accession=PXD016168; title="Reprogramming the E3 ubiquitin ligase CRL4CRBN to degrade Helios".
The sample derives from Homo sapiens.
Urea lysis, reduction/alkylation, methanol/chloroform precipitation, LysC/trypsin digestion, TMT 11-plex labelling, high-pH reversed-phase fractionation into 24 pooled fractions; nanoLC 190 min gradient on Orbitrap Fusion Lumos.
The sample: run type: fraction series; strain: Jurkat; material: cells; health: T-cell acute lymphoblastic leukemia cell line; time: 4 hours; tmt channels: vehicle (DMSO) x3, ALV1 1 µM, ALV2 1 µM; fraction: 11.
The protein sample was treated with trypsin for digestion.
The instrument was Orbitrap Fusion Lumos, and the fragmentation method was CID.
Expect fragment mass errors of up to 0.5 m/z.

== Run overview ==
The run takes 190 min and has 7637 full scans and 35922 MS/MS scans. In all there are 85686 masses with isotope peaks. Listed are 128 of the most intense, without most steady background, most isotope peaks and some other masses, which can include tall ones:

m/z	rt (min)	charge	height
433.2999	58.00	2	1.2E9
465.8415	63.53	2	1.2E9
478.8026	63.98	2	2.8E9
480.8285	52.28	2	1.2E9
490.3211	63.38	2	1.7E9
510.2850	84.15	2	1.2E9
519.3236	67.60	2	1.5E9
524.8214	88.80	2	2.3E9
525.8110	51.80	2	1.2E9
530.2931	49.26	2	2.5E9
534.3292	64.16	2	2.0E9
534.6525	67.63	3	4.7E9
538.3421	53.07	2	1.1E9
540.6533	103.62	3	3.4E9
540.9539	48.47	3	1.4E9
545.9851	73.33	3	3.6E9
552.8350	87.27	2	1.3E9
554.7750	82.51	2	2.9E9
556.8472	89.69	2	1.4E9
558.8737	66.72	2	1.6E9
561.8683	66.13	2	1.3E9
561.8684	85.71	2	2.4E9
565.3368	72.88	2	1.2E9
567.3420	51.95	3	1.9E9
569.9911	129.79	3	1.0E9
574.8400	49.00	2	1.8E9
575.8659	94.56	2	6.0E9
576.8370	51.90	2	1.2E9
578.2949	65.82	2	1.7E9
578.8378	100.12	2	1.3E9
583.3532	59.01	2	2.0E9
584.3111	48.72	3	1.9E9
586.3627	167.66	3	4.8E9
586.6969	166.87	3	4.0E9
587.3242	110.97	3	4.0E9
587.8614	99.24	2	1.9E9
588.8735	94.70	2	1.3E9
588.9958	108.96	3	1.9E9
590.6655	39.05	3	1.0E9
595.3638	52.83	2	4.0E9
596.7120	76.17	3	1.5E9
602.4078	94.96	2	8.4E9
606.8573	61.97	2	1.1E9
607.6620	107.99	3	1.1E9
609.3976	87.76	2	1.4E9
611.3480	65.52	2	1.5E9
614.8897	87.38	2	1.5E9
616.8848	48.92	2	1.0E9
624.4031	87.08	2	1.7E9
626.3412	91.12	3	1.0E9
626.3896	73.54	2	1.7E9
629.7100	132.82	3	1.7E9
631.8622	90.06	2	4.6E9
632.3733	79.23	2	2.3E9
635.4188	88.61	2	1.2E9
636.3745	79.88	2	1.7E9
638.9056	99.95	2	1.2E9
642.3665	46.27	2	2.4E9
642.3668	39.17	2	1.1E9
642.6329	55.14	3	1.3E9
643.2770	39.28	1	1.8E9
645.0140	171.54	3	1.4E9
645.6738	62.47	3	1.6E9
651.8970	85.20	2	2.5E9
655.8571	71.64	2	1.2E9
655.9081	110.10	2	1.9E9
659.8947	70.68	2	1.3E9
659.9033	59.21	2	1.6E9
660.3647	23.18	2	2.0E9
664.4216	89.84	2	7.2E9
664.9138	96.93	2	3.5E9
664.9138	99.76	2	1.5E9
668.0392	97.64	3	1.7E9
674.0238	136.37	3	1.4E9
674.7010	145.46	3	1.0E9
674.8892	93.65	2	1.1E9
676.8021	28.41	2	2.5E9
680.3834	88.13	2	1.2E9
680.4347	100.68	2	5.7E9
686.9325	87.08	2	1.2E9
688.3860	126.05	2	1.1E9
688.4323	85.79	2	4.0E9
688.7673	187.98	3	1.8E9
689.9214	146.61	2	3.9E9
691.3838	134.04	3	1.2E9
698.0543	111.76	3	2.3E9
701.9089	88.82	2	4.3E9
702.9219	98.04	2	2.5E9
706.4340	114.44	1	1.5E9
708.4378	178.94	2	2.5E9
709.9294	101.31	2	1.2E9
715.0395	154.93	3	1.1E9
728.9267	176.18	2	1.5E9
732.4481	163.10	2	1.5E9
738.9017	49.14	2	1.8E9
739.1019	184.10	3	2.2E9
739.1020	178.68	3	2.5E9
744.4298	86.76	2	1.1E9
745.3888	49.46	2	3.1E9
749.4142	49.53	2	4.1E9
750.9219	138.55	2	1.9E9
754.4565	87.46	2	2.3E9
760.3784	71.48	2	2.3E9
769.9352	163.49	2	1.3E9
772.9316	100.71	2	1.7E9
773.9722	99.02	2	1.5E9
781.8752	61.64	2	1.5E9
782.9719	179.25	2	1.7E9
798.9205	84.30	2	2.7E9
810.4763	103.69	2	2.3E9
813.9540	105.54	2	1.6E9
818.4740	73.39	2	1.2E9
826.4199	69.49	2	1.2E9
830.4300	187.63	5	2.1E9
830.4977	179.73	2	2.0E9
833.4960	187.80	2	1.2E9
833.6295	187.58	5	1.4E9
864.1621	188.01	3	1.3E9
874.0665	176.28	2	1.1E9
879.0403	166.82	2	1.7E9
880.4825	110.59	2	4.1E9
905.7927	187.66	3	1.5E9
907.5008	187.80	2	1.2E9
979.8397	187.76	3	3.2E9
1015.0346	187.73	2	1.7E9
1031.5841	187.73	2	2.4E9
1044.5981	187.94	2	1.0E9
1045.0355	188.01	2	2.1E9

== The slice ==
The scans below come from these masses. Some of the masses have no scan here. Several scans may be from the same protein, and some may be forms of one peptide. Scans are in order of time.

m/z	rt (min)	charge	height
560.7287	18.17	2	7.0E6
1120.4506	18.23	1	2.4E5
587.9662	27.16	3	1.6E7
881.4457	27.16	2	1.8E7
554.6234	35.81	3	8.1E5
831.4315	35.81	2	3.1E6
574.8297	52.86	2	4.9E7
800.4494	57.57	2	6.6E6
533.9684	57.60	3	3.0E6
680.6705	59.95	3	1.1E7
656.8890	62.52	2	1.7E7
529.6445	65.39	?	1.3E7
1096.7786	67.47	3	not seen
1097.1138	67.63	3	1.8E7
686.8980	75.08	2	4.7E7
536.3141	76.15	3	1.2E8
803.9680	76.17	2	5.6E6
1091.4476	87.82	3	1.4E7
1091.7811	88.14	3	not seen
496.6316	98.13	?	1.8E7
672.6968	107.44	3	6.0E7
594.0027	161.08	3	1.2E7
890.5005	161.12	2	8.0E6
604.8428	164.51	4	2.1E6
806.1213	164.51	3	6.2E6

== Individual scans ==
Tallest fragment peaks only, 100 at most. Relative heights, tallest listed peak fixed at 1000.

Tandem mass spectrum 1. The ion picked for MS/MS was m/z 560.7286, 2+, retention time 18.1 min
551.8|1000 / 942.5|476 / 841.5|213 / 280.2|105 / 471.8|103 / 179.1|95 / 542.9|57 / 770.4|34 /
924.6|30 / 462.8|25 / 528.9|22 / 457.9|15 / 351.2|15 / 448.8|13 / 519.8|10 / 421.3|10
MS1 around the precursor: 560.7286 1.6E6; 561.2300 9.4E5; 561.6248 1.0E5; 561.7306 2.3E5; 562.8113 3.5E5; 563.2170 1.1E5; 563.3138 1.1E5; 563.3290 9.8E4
Ion assignments:
y1: 179.1
y2: 280.2
y3: 351.2
prec-H2O++: 551.8
b4: 770.4
b5: 841.5
b6-H2O: 924.6
b6: 942.5
Sequences that fit: {"[+229.1629]-YDDM[+15.9949]ATC[+57.0215]": 0.98}

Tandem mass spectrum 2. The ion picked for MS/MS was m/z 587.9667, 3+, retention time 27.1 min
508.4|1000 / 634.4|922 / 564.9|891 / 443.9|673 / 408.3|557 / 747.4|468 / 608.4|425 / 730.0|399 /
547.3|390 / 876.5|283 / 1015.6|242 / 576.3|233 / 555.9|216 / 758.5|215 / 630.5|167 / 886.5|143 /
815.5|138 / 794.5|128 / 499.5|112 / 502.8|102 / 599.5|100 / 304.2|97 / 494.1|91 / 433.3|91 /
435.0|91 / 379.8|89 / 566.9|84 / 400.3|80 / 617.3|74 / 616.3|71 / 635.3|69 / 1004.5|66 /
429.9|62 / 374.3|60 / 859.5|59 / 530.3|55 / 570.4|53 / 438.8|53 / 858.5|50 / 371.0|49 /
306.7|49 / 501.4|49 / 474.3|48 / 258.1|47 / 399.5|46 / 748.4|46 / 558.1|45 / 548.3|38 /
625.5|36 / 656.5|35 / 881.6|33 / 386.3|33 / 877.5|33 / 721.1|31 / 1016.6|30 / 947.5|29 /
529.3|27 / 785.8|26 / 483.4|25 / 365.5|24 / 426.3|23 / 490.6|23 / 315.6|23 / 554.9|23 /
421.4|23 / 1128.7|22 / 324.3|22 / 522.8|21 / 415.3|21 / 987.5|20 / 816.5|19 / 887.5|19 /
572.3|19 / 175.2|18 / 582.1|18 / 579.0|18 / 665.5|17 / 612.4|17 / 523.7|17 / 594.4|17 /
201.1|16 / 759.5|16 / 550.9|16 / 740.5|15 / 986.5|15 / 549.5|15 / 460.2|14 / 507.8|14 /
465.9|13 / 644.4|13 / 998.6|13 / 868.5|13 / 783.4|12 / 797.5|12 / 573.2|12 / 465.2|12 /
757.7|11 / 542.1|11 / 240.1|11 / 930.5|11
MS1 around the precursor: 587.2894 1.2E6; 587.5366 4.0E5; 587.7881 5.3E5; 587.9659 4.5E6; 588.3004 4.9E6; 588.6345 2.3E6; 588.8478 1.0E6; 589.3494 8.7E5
Ion assignments:
y2: 304.2
y6++: 374.3
b5++: 379.8
b2: 400.3
b6++: 408.3
y3-H2O: 415.3
y3: 433.3
b7-H2O++: 435.0
y7++: 438.8
b7++: 443.9
y8++: 474.3
b3-H2O: 483.4
b8-H2O++: 499.5
b3: 501.4
y9++: 502.8
b8++: 508.4
y4-H2O: 529.3
y4-NH3: 530.3
y4: 547.3
y4 isotope: 548.3
b9-H2O++: 555.9
b9++: 564.9
y10++: 566.9
b10-H2O++: 599.5
b10++: 608.4
y5-H2O: 616.3
y5-NH3: 617.3
b4: 630.5
y5: 634.4
y5 isotope: 635.3
b12++: 730.0
y6: 747.4
y6 isotope: 748.4
b5: 758.5
b5 isotope: 759.5
b13++: 794.5
b6: 815.5
b6 isotope: 816.5
y7-NH3: 859.5
y7: 876.5
y7 isotope: 877.5
b7: 886.5
b7 isotope: 887.5
y8: 947.5
y9: 1004.5
b8: 1015.6
b8 isotope: 1016.6
b9: 1128.7
Sequences that fit: {"[+229.1629]-AVTEQGAELSNEER": 0.99}

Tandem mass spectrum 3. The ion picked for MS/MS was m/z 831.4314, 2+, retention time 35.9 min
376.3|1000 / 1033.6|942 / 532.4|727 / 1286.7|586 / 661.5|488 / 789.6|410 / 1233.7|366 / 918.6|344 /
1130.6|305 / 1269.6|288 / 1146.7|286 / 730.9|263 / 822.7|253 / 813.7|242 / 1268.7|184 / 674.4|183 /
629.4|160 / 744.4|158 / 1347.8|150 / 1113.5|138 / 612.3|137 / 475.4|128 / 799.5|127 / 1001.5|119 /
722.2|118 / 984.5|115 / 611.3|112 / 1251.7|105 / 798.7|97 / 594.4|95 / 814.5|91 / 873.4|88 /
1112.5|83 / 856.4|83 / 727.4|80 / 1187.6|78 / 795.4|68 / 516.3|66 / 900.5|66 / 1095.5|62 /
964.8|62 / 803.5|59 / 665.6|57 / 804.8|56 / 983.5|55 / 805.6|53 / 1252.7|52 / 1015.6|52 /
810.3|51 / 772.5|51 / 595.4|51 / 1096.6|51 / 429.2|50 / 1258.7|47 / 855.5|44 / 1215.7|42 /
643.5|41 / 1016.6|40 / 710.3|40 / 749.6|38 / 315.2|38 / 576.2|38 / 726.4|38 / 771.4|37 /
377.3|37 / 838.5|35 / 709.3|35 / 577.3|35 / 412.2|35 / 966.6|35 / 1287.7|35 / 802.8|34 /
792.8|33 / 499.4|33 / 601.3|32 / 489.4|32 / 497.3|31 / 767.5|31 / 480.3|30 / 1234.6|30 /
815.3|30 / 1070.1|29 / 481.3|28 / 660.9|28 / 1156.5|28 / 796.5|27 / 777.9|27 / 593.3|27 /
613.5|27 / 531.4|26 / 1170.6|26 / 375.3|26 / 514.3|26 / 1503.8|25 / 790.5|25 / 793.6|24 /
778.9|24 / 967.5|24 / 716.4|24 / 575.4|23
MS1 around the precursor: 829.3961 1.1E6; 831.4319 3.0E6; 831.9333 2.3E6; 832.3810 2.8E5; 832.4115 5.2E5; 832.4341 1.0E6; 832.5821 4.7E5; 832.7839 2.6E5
Ion assignments:
b3: 315.2
y1: 376.3
y1 isotope: 377.3
b4-NH3: 412.2
b4: 429.2
y2: 475.4
b5-NH3: 499.4
b5: 516.3
y3: 532.4
b6-H2O: 611.3
b6-NH3: 612.3
b6-NH3 isotope: 613.5
b6: 629.4
y4-H2O: 643.5
y4: 661.5
y10++: 674.4
y11-H2O++: 722.2
b7-H2O: 726.4
b7-NH3: 727.4
y11++: 730.9
b7: 744.4
y5-H2O: 771.4
y5-NH3: 772.5
y5: 789.6
y5 isotope: 790.5
prec-H2O++: 822.7
b8-H2O: 855.5
b8-NH3: 856.4
b8: 873.4
y6-H2O: 900.5
y6: 918.6
b9-H2O: 983.5
b9-NH3: 984.5
b9: 1001.5
y7-H2O: 1015.6
y7: 1033.6
b10-H2O: 1112.5
b10-NH3: 1113.5
b10: 1130.6
y8: 1146.7
b11-NH3: 1170.6
b11: 1187.6
y9-H2O: 1215.7
y9: 1233.7
y9 isotope: 1234.6
a12: 1258.7
b12-H2O: 1268.7
b12-NH3: 1269.6
b12: 1286.7
b12 isotope: 1287.7
y10: 1347.8
Sequences that fit: {"SNLNSLDEQEGVK[+229.1629]": 0.99}

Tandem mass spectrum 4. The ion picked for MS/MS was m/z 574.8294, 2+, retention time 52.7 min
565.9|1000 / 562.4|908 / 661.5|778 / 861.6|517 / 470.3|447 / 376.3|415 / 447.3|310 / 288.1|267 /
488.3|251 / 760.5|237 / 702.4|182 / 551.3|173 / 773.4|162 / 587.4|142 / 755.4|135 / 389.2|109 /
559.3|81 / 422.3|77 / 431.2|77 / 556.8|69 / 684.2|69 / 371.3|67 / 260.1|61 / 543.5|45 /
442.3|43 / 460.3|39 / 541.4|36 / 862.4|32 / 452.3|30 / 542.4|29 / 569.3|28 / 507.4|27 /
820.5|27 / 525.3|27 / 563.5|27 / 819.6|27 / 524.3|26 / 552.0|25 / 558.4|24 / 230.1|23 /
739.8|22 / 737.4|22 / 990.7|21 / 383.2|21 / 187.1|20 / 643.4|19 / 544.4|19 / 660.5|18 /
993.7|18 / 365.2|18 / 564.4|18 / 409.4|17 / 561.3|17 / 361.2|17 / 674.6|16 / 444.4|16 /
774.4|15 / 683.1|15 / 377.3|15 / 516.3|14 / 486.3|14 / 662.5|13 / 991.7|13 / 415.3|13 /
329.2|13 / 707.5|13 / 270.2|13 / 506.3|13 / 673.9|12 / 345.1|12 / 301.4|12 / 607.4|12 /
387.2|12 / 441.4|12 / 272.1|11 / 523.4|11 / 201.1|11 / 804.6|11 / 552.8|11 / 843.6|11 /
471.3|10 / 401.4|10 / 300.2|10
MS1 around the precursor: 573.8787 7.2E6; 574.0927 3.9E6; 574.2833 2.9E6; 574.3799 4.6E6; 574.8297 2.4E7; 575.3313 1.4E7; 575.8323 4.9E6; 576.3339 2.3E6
Ion assignments:
a2: 260.1
b2: 288.1
b3-H2O: 371.3
y1: 376.3
y1 isotope: 377.3
b3: 389.2
y6++: 431.2
y2: 447.3
a4: 460.3
b4-H2O: 470.3
b4-H2O isotope: 471.3
b4: 488.3
y7++: 524.3
a5: 559.3
y3: 562.4
y3 isotope: 563.5
prec-H2O++: 565.9
b5-H2O: 569.3
b5: 587.4
y4: 661.5
y4 isotope: 662.5
b6: 702.4
b7-H2O: 755.4
y5: 760.5
b7: 773.4
b7 isotope: 774.4
y6: 861.6
y6 isotope: 862.4
Sequences that fit: {"TWTVVDAK[+229.1629]": 0.99}

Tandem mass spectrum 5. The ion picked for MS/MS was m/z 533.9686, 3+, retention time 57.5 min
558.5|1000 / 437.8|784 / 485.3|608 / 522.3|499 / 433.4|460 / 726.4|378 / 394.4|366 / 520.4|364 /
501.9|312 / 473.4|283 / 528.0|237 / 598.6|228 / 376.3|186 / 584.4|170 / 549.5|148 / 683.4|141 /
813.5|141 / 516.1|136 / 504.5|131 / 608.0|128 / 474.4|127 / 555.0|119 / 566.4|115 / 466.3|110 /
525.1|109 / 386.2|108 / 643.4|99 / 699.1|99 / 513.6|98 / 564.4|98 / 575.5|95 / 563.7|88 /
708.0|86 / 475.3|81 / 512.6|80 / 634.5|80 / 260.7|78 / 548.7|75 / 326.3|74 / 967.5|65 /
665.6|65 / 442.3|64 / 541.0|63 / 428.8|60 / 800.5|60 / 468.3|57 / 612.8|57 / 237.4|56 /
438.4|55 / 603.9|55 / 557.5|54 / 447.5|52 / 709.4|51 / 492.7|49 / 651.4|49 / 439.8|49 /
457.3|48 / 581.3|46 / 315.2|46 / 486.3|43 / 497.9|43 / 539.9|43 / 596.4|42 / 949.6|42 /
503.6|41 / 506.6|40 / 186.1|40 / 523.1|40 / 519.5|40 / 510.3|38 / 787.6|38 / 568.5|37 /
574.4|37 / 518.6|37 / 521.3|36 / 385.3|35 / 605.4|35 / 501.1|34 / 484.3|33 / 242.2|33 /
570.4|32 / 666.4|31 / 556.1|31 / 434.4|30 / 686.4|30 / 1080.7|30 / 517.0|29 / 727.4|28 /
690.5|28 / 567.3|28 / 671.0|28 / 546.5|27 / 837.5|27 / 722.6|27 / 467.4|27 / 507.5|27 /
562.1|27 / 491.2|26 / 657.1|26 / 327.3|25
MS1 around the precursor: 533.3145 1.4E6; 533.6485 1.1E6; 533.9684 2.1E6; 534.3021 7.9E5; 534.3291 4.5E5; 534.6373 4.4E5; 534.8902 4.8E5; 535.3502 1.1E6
Ion assignments:
b2: 186.1
b3: 315.2
y1: 376.3
b4: 386.2
y6++: 394.4
y2: 433.4
y2 isotope: 434.4
y7++: 437.8
b5-NH3: 468.3
b5: 485.3
b5 isotope: 486.3
y8++: 501.9
y3: 520.4
y3 isotope: 521.3
prec-H2O+++: 528.0
y9-H2O++: 549.5
y9++: 558.5
b12-H2O++: 575.5
b12++: 584.4
y10++: 608.0
y11++: 643.4
y5: 690.5
y12-H2O++: 699.1
y12++: 708.0
b7: 726.4
b7 isotope: 727.4
y6: 787.6
b8: 813.5
b10: 967.5
b11: 1080.7
Sequences that fit: {"NAEAVLQSPGLSGK[+229.1629]": 0.99}

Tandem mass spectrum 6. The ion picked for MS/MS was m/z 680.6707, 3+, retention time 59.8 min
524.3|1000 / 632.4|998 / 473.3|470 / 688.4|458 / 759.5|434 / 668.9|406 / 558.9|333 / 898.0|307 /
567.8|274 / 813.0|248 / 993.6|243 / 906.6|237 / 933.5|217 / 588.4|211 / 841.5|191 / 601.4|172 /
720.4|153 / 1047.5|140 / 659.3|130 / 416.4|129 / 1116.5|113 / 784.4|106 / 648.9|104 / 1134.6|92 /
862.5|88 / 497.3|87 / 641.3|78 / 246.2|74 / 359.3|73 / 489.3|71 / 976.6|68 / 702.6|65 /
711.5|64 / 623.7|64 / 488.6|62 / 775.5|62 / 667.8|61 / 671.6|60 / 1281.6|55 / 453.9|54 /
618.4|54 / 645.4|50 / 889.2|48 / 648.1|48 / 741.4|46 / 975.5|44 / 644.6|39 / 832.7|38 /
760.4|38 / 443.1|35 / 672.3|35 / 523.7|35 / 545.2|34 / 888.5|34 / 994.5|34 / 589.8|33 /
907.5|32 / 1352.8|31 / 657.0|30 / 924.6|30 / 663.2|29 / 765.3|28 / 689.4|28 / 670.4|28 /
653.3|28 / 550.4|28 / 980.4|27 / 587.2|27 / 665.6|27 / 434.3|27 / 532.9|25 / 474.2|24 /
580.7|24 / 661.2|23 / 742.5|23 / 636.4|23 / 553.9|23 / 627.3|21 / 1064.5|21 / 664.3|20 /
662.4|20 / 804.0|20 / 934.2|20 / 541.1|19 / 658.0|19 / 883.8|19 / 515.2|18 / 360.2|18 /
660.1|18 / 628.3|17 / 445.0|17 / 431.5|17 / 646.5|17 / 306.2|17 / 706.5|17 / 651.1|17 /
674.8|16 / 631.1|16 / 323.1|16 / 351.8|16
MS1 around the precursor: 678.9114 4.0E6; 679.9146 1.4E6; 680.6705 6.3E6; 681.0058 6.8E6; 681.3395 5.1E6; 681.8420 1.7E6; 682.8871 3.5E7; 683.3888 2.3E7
Ion assignments:
y2: 246.2
y3: 359.3
y3 isotope: 360.2
y4: 416.4
y9++: 453.9
y5: 473.3
y5 isotope: 474.2
b2: 489.3
y10++: 497.3
y11++: 532.9
b9-H2O++: 558.9
b9++: 567.8
b3: 588.4
y12++: 589.8
y6: 601.4
b10-H2O++: 632.4
b10++: 641.3
b4: 645.4
b4 isotope: 646.5
y7: 688.4
b5: 702.6
b12++: 720.4
y8: 759.5
y8 isotope: 760.4
b13++: 784.4
b14++: 813.0
b15++: 841.5
b6: 862.5
y9-H2O: 888.5
b16++: 898.0
y9: 906.6
y9 isotope: 907.5
b17++: 933.5
y10-H2O: 975.5
y10: 993.6
y10 isotope: 994.5
b8: 1047.5
b9-H2O: 1116.5
b9: 1134.6
b10: 1281.6
b11: 1352.8
Sequences that fit: {"[+229.1629]-C[+57.0215]VVGGC[+57.0215]NASFASQGGLAR": 0.99}

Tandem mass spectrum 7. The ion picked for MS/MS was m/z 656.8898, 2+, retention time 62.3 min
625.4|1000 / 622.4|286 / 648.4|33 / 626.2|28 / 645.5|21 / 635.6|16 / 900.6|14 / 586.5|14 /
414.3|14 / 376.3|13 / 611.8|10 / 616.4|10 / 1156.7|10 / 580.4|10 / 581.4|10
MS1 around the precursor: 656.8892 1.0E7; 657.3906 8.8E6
Ion assignments:
y1: 376.3
b2: 414.3
y3: 580.4
b4: 586.5
Sequences that fit: {"[+229.1629]-AITAM[+15.9949]GFK[+229.1629]": 0.90}

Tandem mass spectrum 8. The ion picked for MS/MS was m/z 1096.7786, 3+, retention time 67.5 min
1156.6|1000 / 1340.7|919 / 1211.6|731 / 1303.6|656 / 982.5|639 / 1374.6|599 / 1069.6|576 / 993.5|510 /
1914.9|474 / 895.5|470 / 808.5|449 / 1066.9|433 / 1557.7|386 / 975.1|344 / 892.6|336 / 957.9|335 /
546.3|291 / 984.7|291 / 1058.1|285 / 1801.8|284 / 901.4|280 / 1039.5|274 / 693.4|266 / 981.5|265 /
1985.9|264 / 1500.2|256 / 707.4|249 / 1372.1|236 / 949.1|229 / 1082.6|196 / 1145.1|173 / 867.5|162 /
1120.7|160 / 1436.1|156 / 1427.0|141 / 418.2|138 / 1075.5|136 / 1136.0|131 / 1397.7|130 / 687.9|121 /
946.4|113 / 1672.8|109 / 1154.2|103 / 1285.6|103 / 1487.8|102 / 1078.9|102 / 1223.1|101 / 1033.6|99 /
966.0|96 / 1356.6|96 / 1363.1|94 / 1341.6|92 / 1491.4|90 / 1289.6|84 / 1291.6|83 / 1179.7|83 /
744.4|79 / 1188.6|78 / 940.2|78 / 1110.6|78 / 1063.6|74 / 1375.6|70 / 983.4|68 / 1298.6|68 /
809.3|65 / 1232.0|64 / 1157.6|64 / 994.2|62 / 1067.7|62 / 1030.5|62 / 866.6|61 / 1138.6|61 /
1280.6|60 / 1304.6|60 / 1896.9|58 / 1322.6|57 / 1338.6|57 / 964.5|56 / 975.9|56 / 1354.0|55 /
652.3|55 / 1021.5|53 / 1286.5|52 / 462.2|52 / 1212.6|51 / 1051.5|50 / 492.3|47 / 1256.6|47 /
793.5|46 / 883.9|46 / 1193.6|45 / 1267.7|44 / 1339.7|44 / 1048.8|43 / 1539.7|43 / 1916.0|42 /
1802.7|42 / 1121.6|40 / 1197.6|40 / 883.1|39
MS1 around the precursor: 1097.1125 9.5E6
Ion assignments:
y3: 418.2
b2: 492.3
y4: 546.3
y11++: 652.3
y12++: 687.9
y5: 693.4
b4: 707.4
y13++: 744.4
y6: 808.5
y15++: 866.6
b5: 867.5
b13-H2O++: 892.6
y7: 895.5
b13++: 901.4
y16++: 946.4
b14-H2O++: 949.1
b14++: 957.9
y17-H2O++: 966.0
y17++: 975.1
b6: 981.5
y8: 982.5
y8 isotope: 983.4
b15-H2O++: 984.7
b15++: 993.5
y18-H2O++: 1030.5
y18++: 1039.5
y9-H2O: 1051.5
b16-H2O++: 1058.1
b16++: 1066.9
y9: 1069.6
b7: 1082.6
b17++: 1110.6
y10-H2O: 1138.6
b18-H2O++: 1145.1
b18++: 1154.2
y10: 1156.6
y10 isotope: 1157.6
b19-H2O++: 1188.6
b8-H2O: 1193.6
b19++: 1197.6
b8 or y21++: 1211.6
y11-H2O: 1285.6
y11-H2O isotope: 1286.5
b21-H2O++: 1289.6
y22++: 1291.6
b21++: 1298.6
y11: 1303.6
y11 isotope: 1304.6
b9-H2O: 1322.6
b9: 1340.7
b9 isotope: 1341.6
y12-H2O: 1356.6
b22-H2O++: 1363.1
b22++: 1372.1
y12: 1374.6
y12 isotope: 1375.6
b10: 1397.7
b23++: 1436.1
y13: 1487.8
b24-H2O++: 1491.4
b24++: 1500.2
b11-H2O: 1539.7
b11 or b25++: 1557.7
b12: 1672.8
b13: 1801.8
b13 isotope: 1802.7
b14-H2O: 1896.9
b14: 1914.9
b14 isotope: 1916.0
b15: 1985.9
Sequences that fit: {"[+229.1629]-FDSQC[+57.0215]NTEEGC[+57.0215]DELAM[+15.9949]SSSSDFQQDR": 0.99}

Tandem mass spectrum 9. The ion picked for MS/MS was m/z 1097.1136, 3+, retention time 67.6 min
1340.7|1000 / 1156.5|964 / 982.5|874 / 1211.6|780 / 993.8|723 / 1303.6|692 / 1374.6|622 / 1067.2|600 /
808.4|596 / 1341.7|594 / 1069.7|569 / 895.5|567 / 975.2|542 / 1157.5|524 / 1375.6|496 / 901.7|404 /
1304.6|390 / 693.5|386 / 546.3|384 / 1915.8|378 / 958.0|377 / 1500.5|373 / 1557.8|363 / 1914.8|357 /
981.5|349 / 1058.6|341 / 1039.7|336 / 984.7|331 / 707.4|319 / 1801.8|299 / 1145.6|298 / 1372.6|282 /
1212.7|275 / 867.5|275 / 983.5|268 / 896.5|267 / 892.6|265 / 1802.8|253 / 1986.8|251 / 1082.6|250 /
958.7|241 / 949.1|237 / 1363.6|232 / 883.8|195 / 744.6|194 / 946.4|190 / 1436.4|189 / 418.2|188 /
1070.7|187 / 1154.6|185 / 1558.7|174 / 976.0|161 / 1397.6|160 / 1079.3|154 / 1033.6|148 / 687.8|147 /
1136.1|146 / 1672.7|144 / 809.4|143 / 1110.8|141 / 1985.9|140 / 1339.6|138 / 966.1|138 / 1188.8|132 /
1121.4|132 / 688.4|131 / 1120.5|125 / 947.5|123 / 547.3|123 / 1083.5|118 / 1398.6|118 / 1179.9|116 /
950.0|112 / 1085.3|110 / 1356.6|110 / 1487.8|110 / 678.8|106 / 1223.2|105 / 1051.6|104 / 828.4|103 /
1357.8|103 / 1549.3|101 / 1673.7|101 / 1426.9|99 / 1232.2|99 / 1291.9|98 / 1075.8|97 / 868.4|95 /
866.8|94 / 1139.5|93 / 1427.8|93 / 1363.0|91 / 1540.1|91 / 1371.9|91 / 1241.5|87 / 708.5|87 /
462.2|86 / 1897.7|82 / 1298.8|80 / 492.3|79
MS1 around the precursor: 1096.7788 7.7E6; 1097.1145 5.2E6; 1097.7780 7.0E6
Ion assignments:
y3: 418.2
b2: 492.3
y4: 546.3
y4 isotope: 547.3
y5: 693.5
b4: 707.4
b4 isotope: 708.5
y13++: 744.6
y6: 808.4
y6 isotope: 809.4
b5: 867.5
b5 isotope: 868.4
b13-H2O++: 892.6
y7: 895.5
y7 isotope: 896.5
b13++: 901.7
y16++: 946.4
b14-H2O++: 949.1
b14++: 958.0
y17++: 975.2
b6: 981.5
y8: 982.5
y8 isotope: 983.5
b15-H2O++: 984.7
b15++: 993.8
y18++: 1039.7
b16++: 1067.2
y9: 1069.7
y9 isotope: 1070.7
b7: 1082.6
b7 isotope: 1083.5
b17++: 1110.8
y10: 1156.5
y10 isotope: 1157.5
b19-H2O++: 1188.8
b8 or y21++: 1211.6
b20-H2O++: 1232.2
y22++: 1291.9
b21++: 1298.8
y11: 1303.6
y11 isotope: 1304.6
b9: 1340.7
b9 isotope: 1341.7
y12-H2O: 1356.6
y12-H2O isotope: 1357.8
y12: 1374.6
y12 isotope: 1375.6
b10: 1397.6
b10 isotope: 1398.6
b23++: 1436.4
y13: 1487.8
b24++: 1500.5
b25++ or b11: 1557.8
b12: 1672.7
b12 isotope: 1673.7
b13: 1801.8
b13 isotope: 1802.8
b14: 1914.8
b14 isotope: 1915.8
b15: 1985.9
Sequences that fit: {"[+229.1629]-FDSQC[+57.0215]NTEEGC[+57.0215]DELAM[+15.9949]SSSSDFQQDR selected as M+1": 0.90, "[+229.1629]-FDSQC[+57.0215]N[+0.9840]TEEGC[+57.0215]DELAM[+15.9949]SSSSDFQQDR": 0.10}
The 1 Da shift has two readings: isotope or deamidation.

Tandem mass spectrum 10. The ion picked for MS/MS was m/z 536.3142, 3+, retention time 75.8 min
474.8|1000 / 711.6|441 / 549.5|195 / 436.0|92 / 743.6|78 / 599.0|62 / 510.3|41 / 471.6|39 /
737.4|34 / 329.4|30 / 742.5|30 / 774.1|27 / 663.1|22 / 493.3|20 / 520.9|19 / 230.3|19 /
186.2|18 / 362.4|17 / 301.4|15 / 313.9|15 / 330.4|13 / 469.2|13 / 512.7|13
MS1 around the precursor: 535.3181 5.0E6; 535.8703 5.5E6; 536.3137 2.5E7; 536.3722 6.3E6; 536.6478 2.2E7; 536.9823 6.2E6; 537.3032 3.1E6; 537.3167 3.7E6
Ion assignments:
y5++: 436.0
y11+++: 474.8
b5-NH3: 493.3
b5: 510.3
y8++: 549.5
y9++: 599.0
y10++: 663.1
y11++: 711.6
b8: 737.4
Sequences that fit: {"ANPQVGVAFPHIK[+229.1629]": 0.99}

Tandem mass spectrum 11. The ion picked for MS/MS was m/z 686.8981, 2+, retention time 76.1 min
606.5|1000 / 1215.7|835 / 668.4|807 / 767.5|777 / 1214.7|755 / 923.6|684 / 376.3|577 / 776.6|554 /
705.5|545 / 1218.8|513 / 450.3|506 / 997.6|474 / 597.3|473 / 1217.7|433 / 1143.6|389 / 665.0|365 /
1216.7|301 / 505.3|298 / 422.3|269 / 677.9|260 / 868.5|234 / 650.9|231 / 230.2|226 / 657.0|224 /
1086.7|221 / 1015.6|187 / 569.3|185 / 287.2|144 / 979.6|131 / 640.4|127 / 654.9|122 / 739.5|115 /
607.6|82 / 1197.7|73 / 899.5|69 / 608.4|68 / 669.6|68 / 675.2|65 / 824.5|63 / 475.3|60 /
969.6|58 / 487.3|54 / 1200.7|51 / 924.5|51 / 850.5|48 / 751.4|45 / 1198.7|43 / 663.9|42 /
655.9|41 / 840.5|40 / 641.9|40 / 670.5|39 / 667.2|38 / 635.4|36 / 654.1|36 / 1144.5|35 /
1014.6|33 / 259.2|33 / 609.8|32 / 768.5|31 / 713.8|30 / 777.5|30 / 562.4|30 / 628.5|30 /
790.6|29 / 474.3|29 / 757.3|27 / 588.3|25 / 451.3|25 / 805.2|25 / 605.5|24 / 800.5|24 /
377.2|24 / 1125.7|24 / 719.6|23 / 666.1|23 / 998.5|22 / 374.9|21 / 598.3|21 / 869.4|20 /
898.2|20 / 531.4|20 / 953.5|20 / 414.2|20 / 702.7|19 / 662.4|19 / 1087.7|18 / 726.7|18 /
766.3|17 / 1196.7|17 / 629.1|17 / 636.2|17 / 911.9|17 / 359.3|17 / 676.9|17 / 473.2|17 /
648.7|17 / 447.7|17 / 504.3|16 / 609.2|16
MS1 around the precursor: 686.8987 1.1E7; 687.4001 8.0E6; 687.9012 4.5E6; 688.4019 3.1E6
Ion assignments:
a1: 259.2
b1: 287.2
y1: 376.3
y1 isotope: 377.2
a2: 422.3
b2: 450.3
b2 isotope: 451.3
y2-H2O: 487.3
y2: 505.3
a3: 569.3
b3: 597.3
b3 isotope: 598.3
y3: 606.5
y3 isotope: 607.6
a4: 640.4
b4: 668.4
prec-H2O++: 677.9
y4: 705.5
a5: 739.5
b5: 767.5
b5 isotope: 768.5
y5: 776.6
y5 isotope: 777.5
a6: 840.5
b6-H2O: 850.5
b6: 868.5
b6 isotope: 869.4
y6: 923.6
y6 isotope: 924.5
a7: 969.6
b7-H2O: 979.6
b7: 997.6
b7 isotope: 998.5
y7: 1086.7
y7 isotope: 1087.7
Sequences that fit: {"[+229.1629]-GYFAVTEK[+229.1629]": 0.99}

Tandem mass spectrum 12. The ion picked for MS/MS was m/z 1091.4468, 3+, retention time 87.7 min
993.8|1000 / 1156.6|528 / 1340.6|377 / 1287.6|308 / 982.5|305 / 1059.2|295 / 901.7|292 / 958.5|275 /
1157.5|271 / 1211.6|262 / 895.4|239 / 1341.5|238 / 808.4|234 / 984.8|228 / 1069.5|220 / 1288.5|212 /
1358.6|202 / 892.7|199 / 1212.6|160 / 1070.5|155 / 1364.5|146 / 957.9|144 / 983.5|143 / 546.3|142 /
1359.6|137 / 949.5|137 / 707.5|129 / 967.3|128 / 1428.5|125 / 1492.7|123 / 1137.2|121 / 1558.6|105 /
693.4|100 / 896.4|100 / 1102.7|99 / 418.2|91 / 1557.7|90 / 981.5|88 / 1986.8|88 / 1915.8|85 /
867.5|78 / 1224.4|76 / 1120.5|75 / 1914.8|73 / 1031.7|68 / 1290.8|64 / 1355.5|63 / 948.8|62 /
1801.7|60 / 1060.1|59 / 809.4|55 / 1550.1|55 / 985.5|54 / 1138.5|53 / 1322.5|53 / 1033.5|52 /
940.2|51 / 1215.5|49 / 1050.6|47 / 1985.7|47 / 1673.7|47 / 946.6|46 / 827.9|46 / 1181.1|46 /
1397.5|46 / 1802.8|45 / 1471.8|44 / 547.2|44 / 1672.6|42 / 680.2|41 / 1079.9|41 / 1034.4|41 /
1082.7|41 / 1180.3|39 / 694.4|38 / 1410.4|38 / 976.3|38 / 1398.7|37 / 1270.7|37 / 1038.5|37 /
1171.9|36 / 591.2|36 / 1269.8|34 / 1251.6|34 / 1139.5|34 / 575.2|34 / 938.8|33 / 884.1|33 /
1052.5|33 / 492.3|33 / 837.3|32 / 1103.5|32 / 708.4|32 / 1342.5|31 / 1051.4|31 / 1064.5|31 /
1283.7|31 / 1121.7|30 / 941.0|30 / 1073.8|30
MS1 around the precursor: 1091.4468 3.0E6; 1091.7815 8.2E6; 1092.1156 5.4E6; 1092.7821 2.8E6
Relative to scan 8, this peptide measures about 16.00 Da lighter. Shared peaks include scan 8's y3, y4, y5, y6, y7, y8, y9 and y10. Shifted by that mass, divided by the ion's charge: scan 8's b16++ to 1059.2, b17++ to 1102.7, b22++ to 1364.5, b23++ to 1428.5, y11 to 1287.6.
Ion assignments:
y3: 418.2
b2: 492.3
y4: 546.3
y4 isotope: 547.2
y5: 693.4
y5 isotope: 694.4
b4: 707.5
b4 isotope: 708.4
y6: 808.4
y6 isotope: 809.4
b5: 867.5
y7: 895.4
y7 isotope: 896.4
b13++: 901.7
b14++ or y17-H2O++: 957.9
y17++: 967.3
b6: 981.5
y8: 982.5
y8 isotope: 983.5
b15++: 993.8
y18++: 1031.7
y9-NH3: 1052.5
b16++: 1059.2
b7-H2O: 1064.5
y9: 1069.5
y9 isotope: 1070.5
b17++: 1102.7
y10-H2O: 1138.5
y10: 1156.6
y10 isotope: 1157.5
b8: 1211.6
b8 isotope: 1212.6
y22++: 1283.7
y11: 1287.6
y11 isotope: 1288.5
b9-H2O: 1322.5
b9: 1340.6
y12: 1358.6
y12 isotope: 1359.6
b22++: 1364.5
b10: 1397.5
b10 isotope: 1398.7
b23++: 1428.5
y13: 1471.8
b11: 1557.7
b11 isotope: 1558.6
b12: 1672.6
b12 isotope: 1673.7
b13: 1801.7
b13 isotope: 1802.8
b15: 1985.7
Sequences that fit: {"[+229.1629]-FDSQC[+57.0215]NTEEGC[+57.0215]DELAMSSSSDFQQDR": 0.99}

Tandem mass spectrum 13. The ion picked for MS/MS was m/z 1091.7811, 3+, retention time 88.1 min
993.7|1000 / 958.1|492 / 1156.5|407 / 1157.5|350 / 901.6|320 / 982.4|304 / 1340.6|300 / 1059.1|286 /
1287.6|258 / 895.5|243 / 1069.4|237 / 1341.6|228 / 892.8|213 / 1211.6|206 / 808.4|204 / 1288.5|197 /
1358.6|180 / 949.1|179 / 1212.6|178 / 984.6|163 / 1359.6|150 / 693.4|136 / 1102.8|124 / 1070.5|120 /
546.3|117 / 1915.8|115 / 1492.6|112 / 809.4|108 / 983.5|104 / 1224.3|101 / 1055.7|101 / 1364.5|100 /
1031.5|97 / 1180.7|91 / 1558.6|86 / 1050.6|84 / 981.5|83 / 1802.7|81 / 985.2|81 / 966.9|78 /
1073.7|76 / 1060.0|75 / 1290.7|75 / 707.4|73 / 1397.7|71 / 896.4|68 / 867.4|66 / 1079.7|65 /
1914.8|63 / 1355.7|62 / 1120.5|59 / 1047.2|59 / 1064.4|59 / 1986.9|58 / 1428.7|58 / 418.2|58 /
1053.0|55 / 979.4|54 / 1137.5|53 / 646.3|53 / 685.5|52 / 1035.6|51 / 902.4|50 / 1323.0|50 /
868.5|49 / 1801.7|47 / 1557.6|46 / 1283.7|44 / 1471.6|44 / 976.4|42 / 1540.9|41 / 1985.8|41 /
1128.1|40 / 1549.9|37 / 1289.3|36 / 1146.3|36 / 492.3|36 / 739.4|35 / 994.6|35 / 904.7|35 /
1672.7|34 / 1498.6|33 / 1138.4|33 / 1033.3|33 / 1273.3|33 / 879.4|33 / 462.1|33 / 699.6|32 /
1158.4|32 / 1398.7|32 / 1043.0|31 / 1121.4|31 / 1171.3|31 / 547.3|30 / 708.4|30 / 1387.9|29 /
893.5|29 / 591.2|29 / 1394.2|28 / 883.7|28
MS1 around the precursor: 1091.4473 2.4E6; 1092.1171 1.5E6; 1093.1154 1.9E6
Ion assignments:
y3: 418.2
b2: 492.3
y4: 546.3
y4 isotope: 547.3
y5: 693.4
b4: 707.4
b4 isotope: 708.4
y6: 808.4
y6 isotope: 809.4
b5: 867.4
y7: 895.5
y7 isotope: 896.4
b13++: 901.6
b14-H2O++: 949.1
b14++: 958.1
y17++: 966.9
b6: 981.5
y8: 982.4
y8 isotope: 983.5
b15-H2O++: 984.6
b15++: 993.7
y18++: 1031.5
b16++: 1059.1
y9: 1069.4
y9 isotope: 1070.5
b17++: 1102.8
y10: 1156.5
y10 isotope: 1157.5
b19-H2O++: 1180.7
b8: 1211.6
b8 isotope: 1212.6
y22++: 1283.7
y11: 1287.6
y11 isotope: 1288.5
b21++: 1290.7
b9: 1340.6
b9 isotope: 1341.6
y12: 1358.6
y12 isotope: 1359.6
b22++: 1364.5
b10: 1397.7
b10 isotope: 1398.7
y13: 1471.6
b24++: 1492.6
b11: 1557.6
b12: 1672.7
b13: 1801.7
b14: 1914.8
y17-NH3: 1915.8
b15: 1985.8
b15 isotope: 1986.9
Sequences that fit: {"[+229.1629]-FDSQC[+57.0215]NTEEGC[+57.0215]DELAMSSSSDFQQDR selected as M+1": 0.99}

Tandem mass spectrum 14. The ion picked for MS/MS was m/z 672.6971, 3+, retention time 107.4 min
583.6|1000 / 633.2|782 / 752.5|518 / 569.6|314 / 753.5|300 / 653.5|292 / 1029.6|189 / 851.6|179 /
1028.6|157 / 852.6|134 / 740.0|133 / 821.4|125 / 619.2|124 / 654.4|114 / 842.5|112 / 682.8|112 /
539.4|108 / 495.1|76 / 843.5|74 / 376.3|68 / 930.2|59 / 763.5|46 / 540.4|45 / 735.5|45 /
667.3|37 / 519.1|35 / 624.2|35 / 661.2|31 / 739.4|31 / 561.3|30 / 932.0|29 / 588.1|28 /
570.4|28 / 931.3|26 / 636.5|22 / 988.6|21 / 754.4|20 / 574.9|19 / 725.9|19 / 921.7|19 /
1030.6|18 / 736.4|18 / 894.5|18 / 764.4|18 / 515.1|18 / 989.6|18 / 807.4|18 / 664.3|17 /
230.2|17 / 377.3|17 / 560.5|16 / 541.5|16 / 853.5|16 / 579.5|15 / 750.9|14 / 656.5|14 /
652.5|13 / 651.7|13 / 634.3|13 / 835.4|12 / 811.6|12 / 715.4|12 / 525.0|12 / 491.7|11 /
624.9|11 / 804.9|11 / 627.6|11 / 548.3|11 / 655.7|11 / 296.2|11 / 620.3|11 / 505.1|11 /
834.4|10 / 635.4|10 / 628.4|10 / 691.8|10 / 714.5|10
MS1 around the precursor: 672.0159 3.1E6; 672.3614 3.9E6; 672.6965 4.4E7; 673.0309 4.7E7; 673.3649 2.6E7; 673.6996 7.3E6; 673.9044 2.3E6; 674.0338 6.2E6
Ion assignments:
y1: 376.3
y6++: 495.1
y2: 539.4
b2: 540.4
b2 isotope: 541.5
b7++: 583.6
y7++: 588.1
b8++: 633.2
y3-NH3: 636.5
y3: 653.5
y3 isotope: 654.4
b9++: 682.8
y4-NH3: 735.5
y4-NH3 isotope: 736.4
y4: 752.5
y4 isotope: 753.5
b5: 842.5
b5 isotope: 843.5
y5: 851.6
y6: 988.6
b6: 1028.6
Sequences that fit: {"[+229.1629]-FYSSQWHVVNYK[+229.1629]": 0.99}

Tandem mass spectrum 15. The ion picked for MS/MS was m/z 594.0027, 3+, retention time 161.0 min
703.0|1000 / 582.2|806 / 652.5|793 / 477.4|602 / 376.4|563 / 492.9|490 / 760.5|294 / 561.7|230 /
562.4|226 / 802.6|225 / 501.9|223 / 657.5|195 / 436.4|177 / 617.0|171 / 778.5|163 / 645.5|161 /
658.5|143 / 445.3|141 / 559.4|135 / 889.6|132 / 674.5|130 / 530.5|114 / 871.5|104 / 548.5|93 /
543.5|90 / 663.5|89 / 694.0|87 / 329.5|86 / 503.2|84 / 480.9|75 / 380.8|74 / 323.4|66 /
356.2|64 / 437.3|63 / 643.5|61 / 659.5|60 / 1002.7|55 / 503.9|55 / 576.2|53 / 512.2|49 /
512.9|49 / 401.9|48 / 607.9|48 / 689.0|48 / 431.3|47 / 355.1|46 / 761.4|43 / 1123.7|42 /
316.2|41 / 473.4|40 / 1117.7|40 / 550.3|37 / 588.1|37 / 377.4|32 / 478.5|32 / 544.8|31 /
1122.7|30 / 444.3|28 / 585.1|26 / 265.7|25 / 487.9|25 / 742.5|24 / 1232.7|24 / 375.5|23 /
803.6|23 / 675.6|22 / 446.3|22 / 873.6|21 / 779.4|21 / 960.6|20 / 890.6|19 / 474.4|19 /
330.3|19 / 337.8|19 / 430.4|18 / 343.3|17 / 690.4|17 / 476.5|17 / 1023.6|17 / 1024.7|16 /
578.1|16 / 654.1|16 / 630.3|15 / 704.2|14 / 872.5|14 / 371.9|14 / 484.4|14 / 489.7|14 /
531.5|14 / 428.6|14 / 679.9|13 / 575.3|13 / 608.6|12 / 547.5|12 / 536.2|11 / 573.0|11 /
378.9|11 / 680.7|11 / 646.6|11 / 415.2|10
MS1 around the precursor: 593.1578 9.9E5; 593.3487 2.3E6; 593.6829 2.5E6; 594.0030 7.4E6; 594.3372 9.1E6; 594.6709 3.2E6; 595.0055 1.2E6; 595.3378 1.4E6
Ion assignments:
y1: 376.4
y1 isotope: 377.4
b6-H2O++: 436.4
b6++: 445.3
y2: 477.4
y2 isotope: 478.5
y7-H2O++: 480.9
b7-H2O++: 492.9
b7++: 501.9
y3-H2O: 530.5
y3-H2O isotope: 531.5
b3: 543.5
y3: 548.5
b8-H2O++: 550.3
b8++: 559.4
b9-H2O++: 607.9
b9++: 617.0
b10-H2O++: 643.5
y4-H2O: 645.5
y4-H2O isotope: 646.6
b10++: 652.5
b4-NH3: 657.5
y4: 663.5
b4: 674.5
b4 isotope: 675.6
b11-H2O++: 694.0
b11++: 703.0
y5-H2O: 760.5
y5-H2O isotope: 761.4
y5: 778.5
y5 isotope: 779.4
b5: 802.6
b5 isotope: 803.6
b6-H2O: 871.5
y6-H2O: 873.6
b6: 889.6
b6 isotope: 890.6
y7-H2O: 960.6
b7: 1002.7
b8: 1117.7
b9: 1232.7
Sequences that fit: {"[+229.1629]-LSLMQSLDDATK[+229.1629]": 0.99}

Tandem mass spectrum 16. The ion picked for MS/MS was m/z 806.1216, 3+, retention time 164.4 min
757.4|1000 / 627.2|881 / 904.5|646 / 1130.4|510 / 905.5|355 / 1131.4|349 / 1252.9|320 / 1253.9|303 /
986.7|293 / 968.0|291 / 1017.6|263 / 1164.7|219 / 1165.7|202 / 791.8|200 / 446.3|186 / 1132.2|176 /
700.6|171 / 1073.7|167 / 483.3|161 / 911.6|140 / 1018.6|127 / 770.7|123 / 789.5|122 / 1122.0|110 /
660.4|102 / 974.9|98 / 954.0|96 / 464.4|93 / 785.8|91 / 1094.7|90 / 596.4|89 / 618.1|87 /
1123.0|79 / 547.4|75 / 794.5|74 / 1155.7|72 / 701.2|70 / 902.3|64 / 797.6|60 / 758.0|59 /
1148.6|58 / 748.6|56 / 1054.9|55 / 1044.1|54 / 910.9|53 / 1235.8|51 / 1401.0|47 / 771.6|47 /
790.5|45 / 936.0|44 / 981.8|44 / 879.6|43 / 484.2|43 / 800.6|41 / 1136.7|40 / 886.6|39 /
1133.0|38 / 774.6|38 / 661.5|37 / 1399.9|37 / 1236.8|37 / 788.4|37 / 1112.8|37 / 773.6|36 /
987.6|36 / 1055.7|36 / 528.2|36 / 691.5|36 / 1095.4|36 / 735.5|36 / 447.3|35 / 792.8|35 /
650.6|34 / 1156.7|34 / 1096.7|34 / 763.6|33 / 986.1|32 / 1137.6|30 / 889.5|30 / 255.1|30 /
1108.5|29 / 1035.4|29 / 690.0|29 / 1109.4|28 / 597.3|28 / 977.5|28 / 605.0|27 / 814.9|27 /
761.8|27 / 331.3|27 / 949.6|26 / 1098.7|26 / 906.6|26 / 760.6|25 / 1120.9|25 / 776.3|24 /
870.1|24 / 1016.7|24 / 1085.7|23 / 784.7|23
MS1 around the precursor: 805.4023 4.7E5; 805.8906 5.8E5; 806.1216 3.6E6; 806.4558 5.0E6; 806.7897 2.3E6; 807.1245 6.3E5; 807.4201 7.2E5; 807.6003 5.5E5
Ion assignments:
b1: 331.3
b2: 446.3
b2 isotope: 447.3
y4: 483.3
y4 isotope: 484.2
b3: 547.4
y5: 596.4
y5 isotope: 597.3
y9-H2O++ or y14-H2O+++: 618.1
y9++: 627.2
b4: 660.4
b4 isotope: 661.5
y10++: 700.6
y11++: 757.4
b5: 789.5
b5 isotope: 790.5
b6: 904.5
b6 isotope: 905.5
b13++: 968.0
b7: 1017.6
b7 isotope: 1018.6
y7: 1054.9
y7 isotope: 1055.7
b16++: 1122.0
y8: 1155.7
y8 isotope: 1156.7
b8: 1164.7
b8 isotope: 1165.7
y9: 1252.9
y9 isotope: 1253.9
y10: 1399.9
Sequences that fit: {"[+229.1629]-TDTLEDLFPTTK[+229.1629]IPNPR": 0.99}

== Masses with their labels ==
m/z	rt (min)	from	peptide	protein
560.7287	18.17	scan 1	[+229.1629]-YDDM[+15.9949]ATC[+57.0215]	YWHAQ
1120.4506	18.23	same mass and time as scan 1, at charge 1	[+229.1629]-YDDM[+15.9949]ATC[+57.0215]	YWHAQ
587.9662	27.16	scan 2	[+229.1629]-AVTEQGAELSNEER	YWHAQ
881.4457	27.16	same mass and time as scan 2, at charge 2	[+229.1629]-AVTEQGAELSNEER	YWHAQ
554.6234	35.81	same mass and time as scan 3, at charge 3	SNLNSLDEQEGVK[+229.1629]	GGCT
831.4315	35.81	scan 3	SNLNSLDEQEGVK[+229.1629]	GGCT
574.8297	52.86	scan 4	TWTVVDAK[+229.1629]	XRCC5
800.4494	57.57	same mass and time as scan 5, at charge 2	NAEAVLQSPGLSGK[+229.1629]	FLII
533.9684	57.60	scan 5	NAEAVLQSPGLSGK[+229.1629]	FLII
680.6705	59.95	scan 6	[+229.1629]-C[+57.0215]VVGGC[+57.0215]NASFASQGGLAR	AEBP2
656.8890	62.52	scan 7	[+229.1629]-AITAM[+15.9949]GFK[+229.1629]	DDX27
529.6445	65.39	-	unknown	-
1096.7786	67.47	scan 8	[+229.1629]-FDSQC[+57.0215]NTEEGC[+57.0215]DELAM[+15.9949]SSSSDFQQDR	ZZEF1
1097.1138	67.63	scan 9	[+229.1629]-FDSQC[+57.0215]NTEEGC[+57.0215]DELAM[+15.9949]SSSSDFQQDR selected as M+1	ZZEF1
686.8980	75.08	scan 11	[+229.1629]-GYFAVTEK[+229.1629]	FLII
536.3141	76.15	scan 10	ANPQVGVAFPHIK[+229.1629]	XRCC5
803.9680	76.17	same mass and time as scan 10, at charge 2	ANPQVGVAFPHIK[+229.1629]	XRCC5
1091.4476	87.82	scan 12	[+229.1629]-FDSQC[+57.0215]NTEEGC[+57.0215]DELAMSSSSDFQQDR	ZZEF1
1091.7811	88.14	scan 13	[+229.1629]-FDSQC[+57.0215]NTEEGC[+57.0215]DELAMSSSSDFQQDR selected as M+1	ZZEF1
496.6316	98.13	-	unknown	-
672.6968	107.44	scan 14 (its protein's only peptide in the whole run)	[+229.1629]-FYSSQWHVVNYK[+229.1629]	DOCK10 (rests on one peptide)
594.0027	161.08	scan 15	[+229.1629]-LSLMQSLDDATK[+229.1629]	SASS6
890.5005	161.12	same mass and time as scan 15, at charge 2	[+229.1629]-LSLMQSLDDATK[+229.1629]	SASS6
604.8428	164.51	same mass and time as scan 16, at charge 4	[+229.1629]-TDTLEDLFPTTK[+229.1629]IPNPR	XRCC5
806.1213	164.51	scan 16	[+229.1629]-TDTLEDLFPTTK[+229.1629]IPNPR	XRCC5

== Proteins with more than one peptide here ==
- Scans 1 and 2: 2 peptides of 14-3-3 protein theta (YWHAQ, P27348). These scans cover residues 19-25 and 28-41 of its 245 residues.
- Scans 4, 10 and 16: 3 peptides of X-ray repair cross-complementing protein 5 (XRCC5, P13010). These scans cover residues 275-282, 401-413 and 470-486 of its 732 residues.
- Scans 5 and 11: 2 peptides of Protein flightless-1 homolog (FLII, Q13045). These scans cover residues 849-862 and 1174-1181 of its 1269 residues.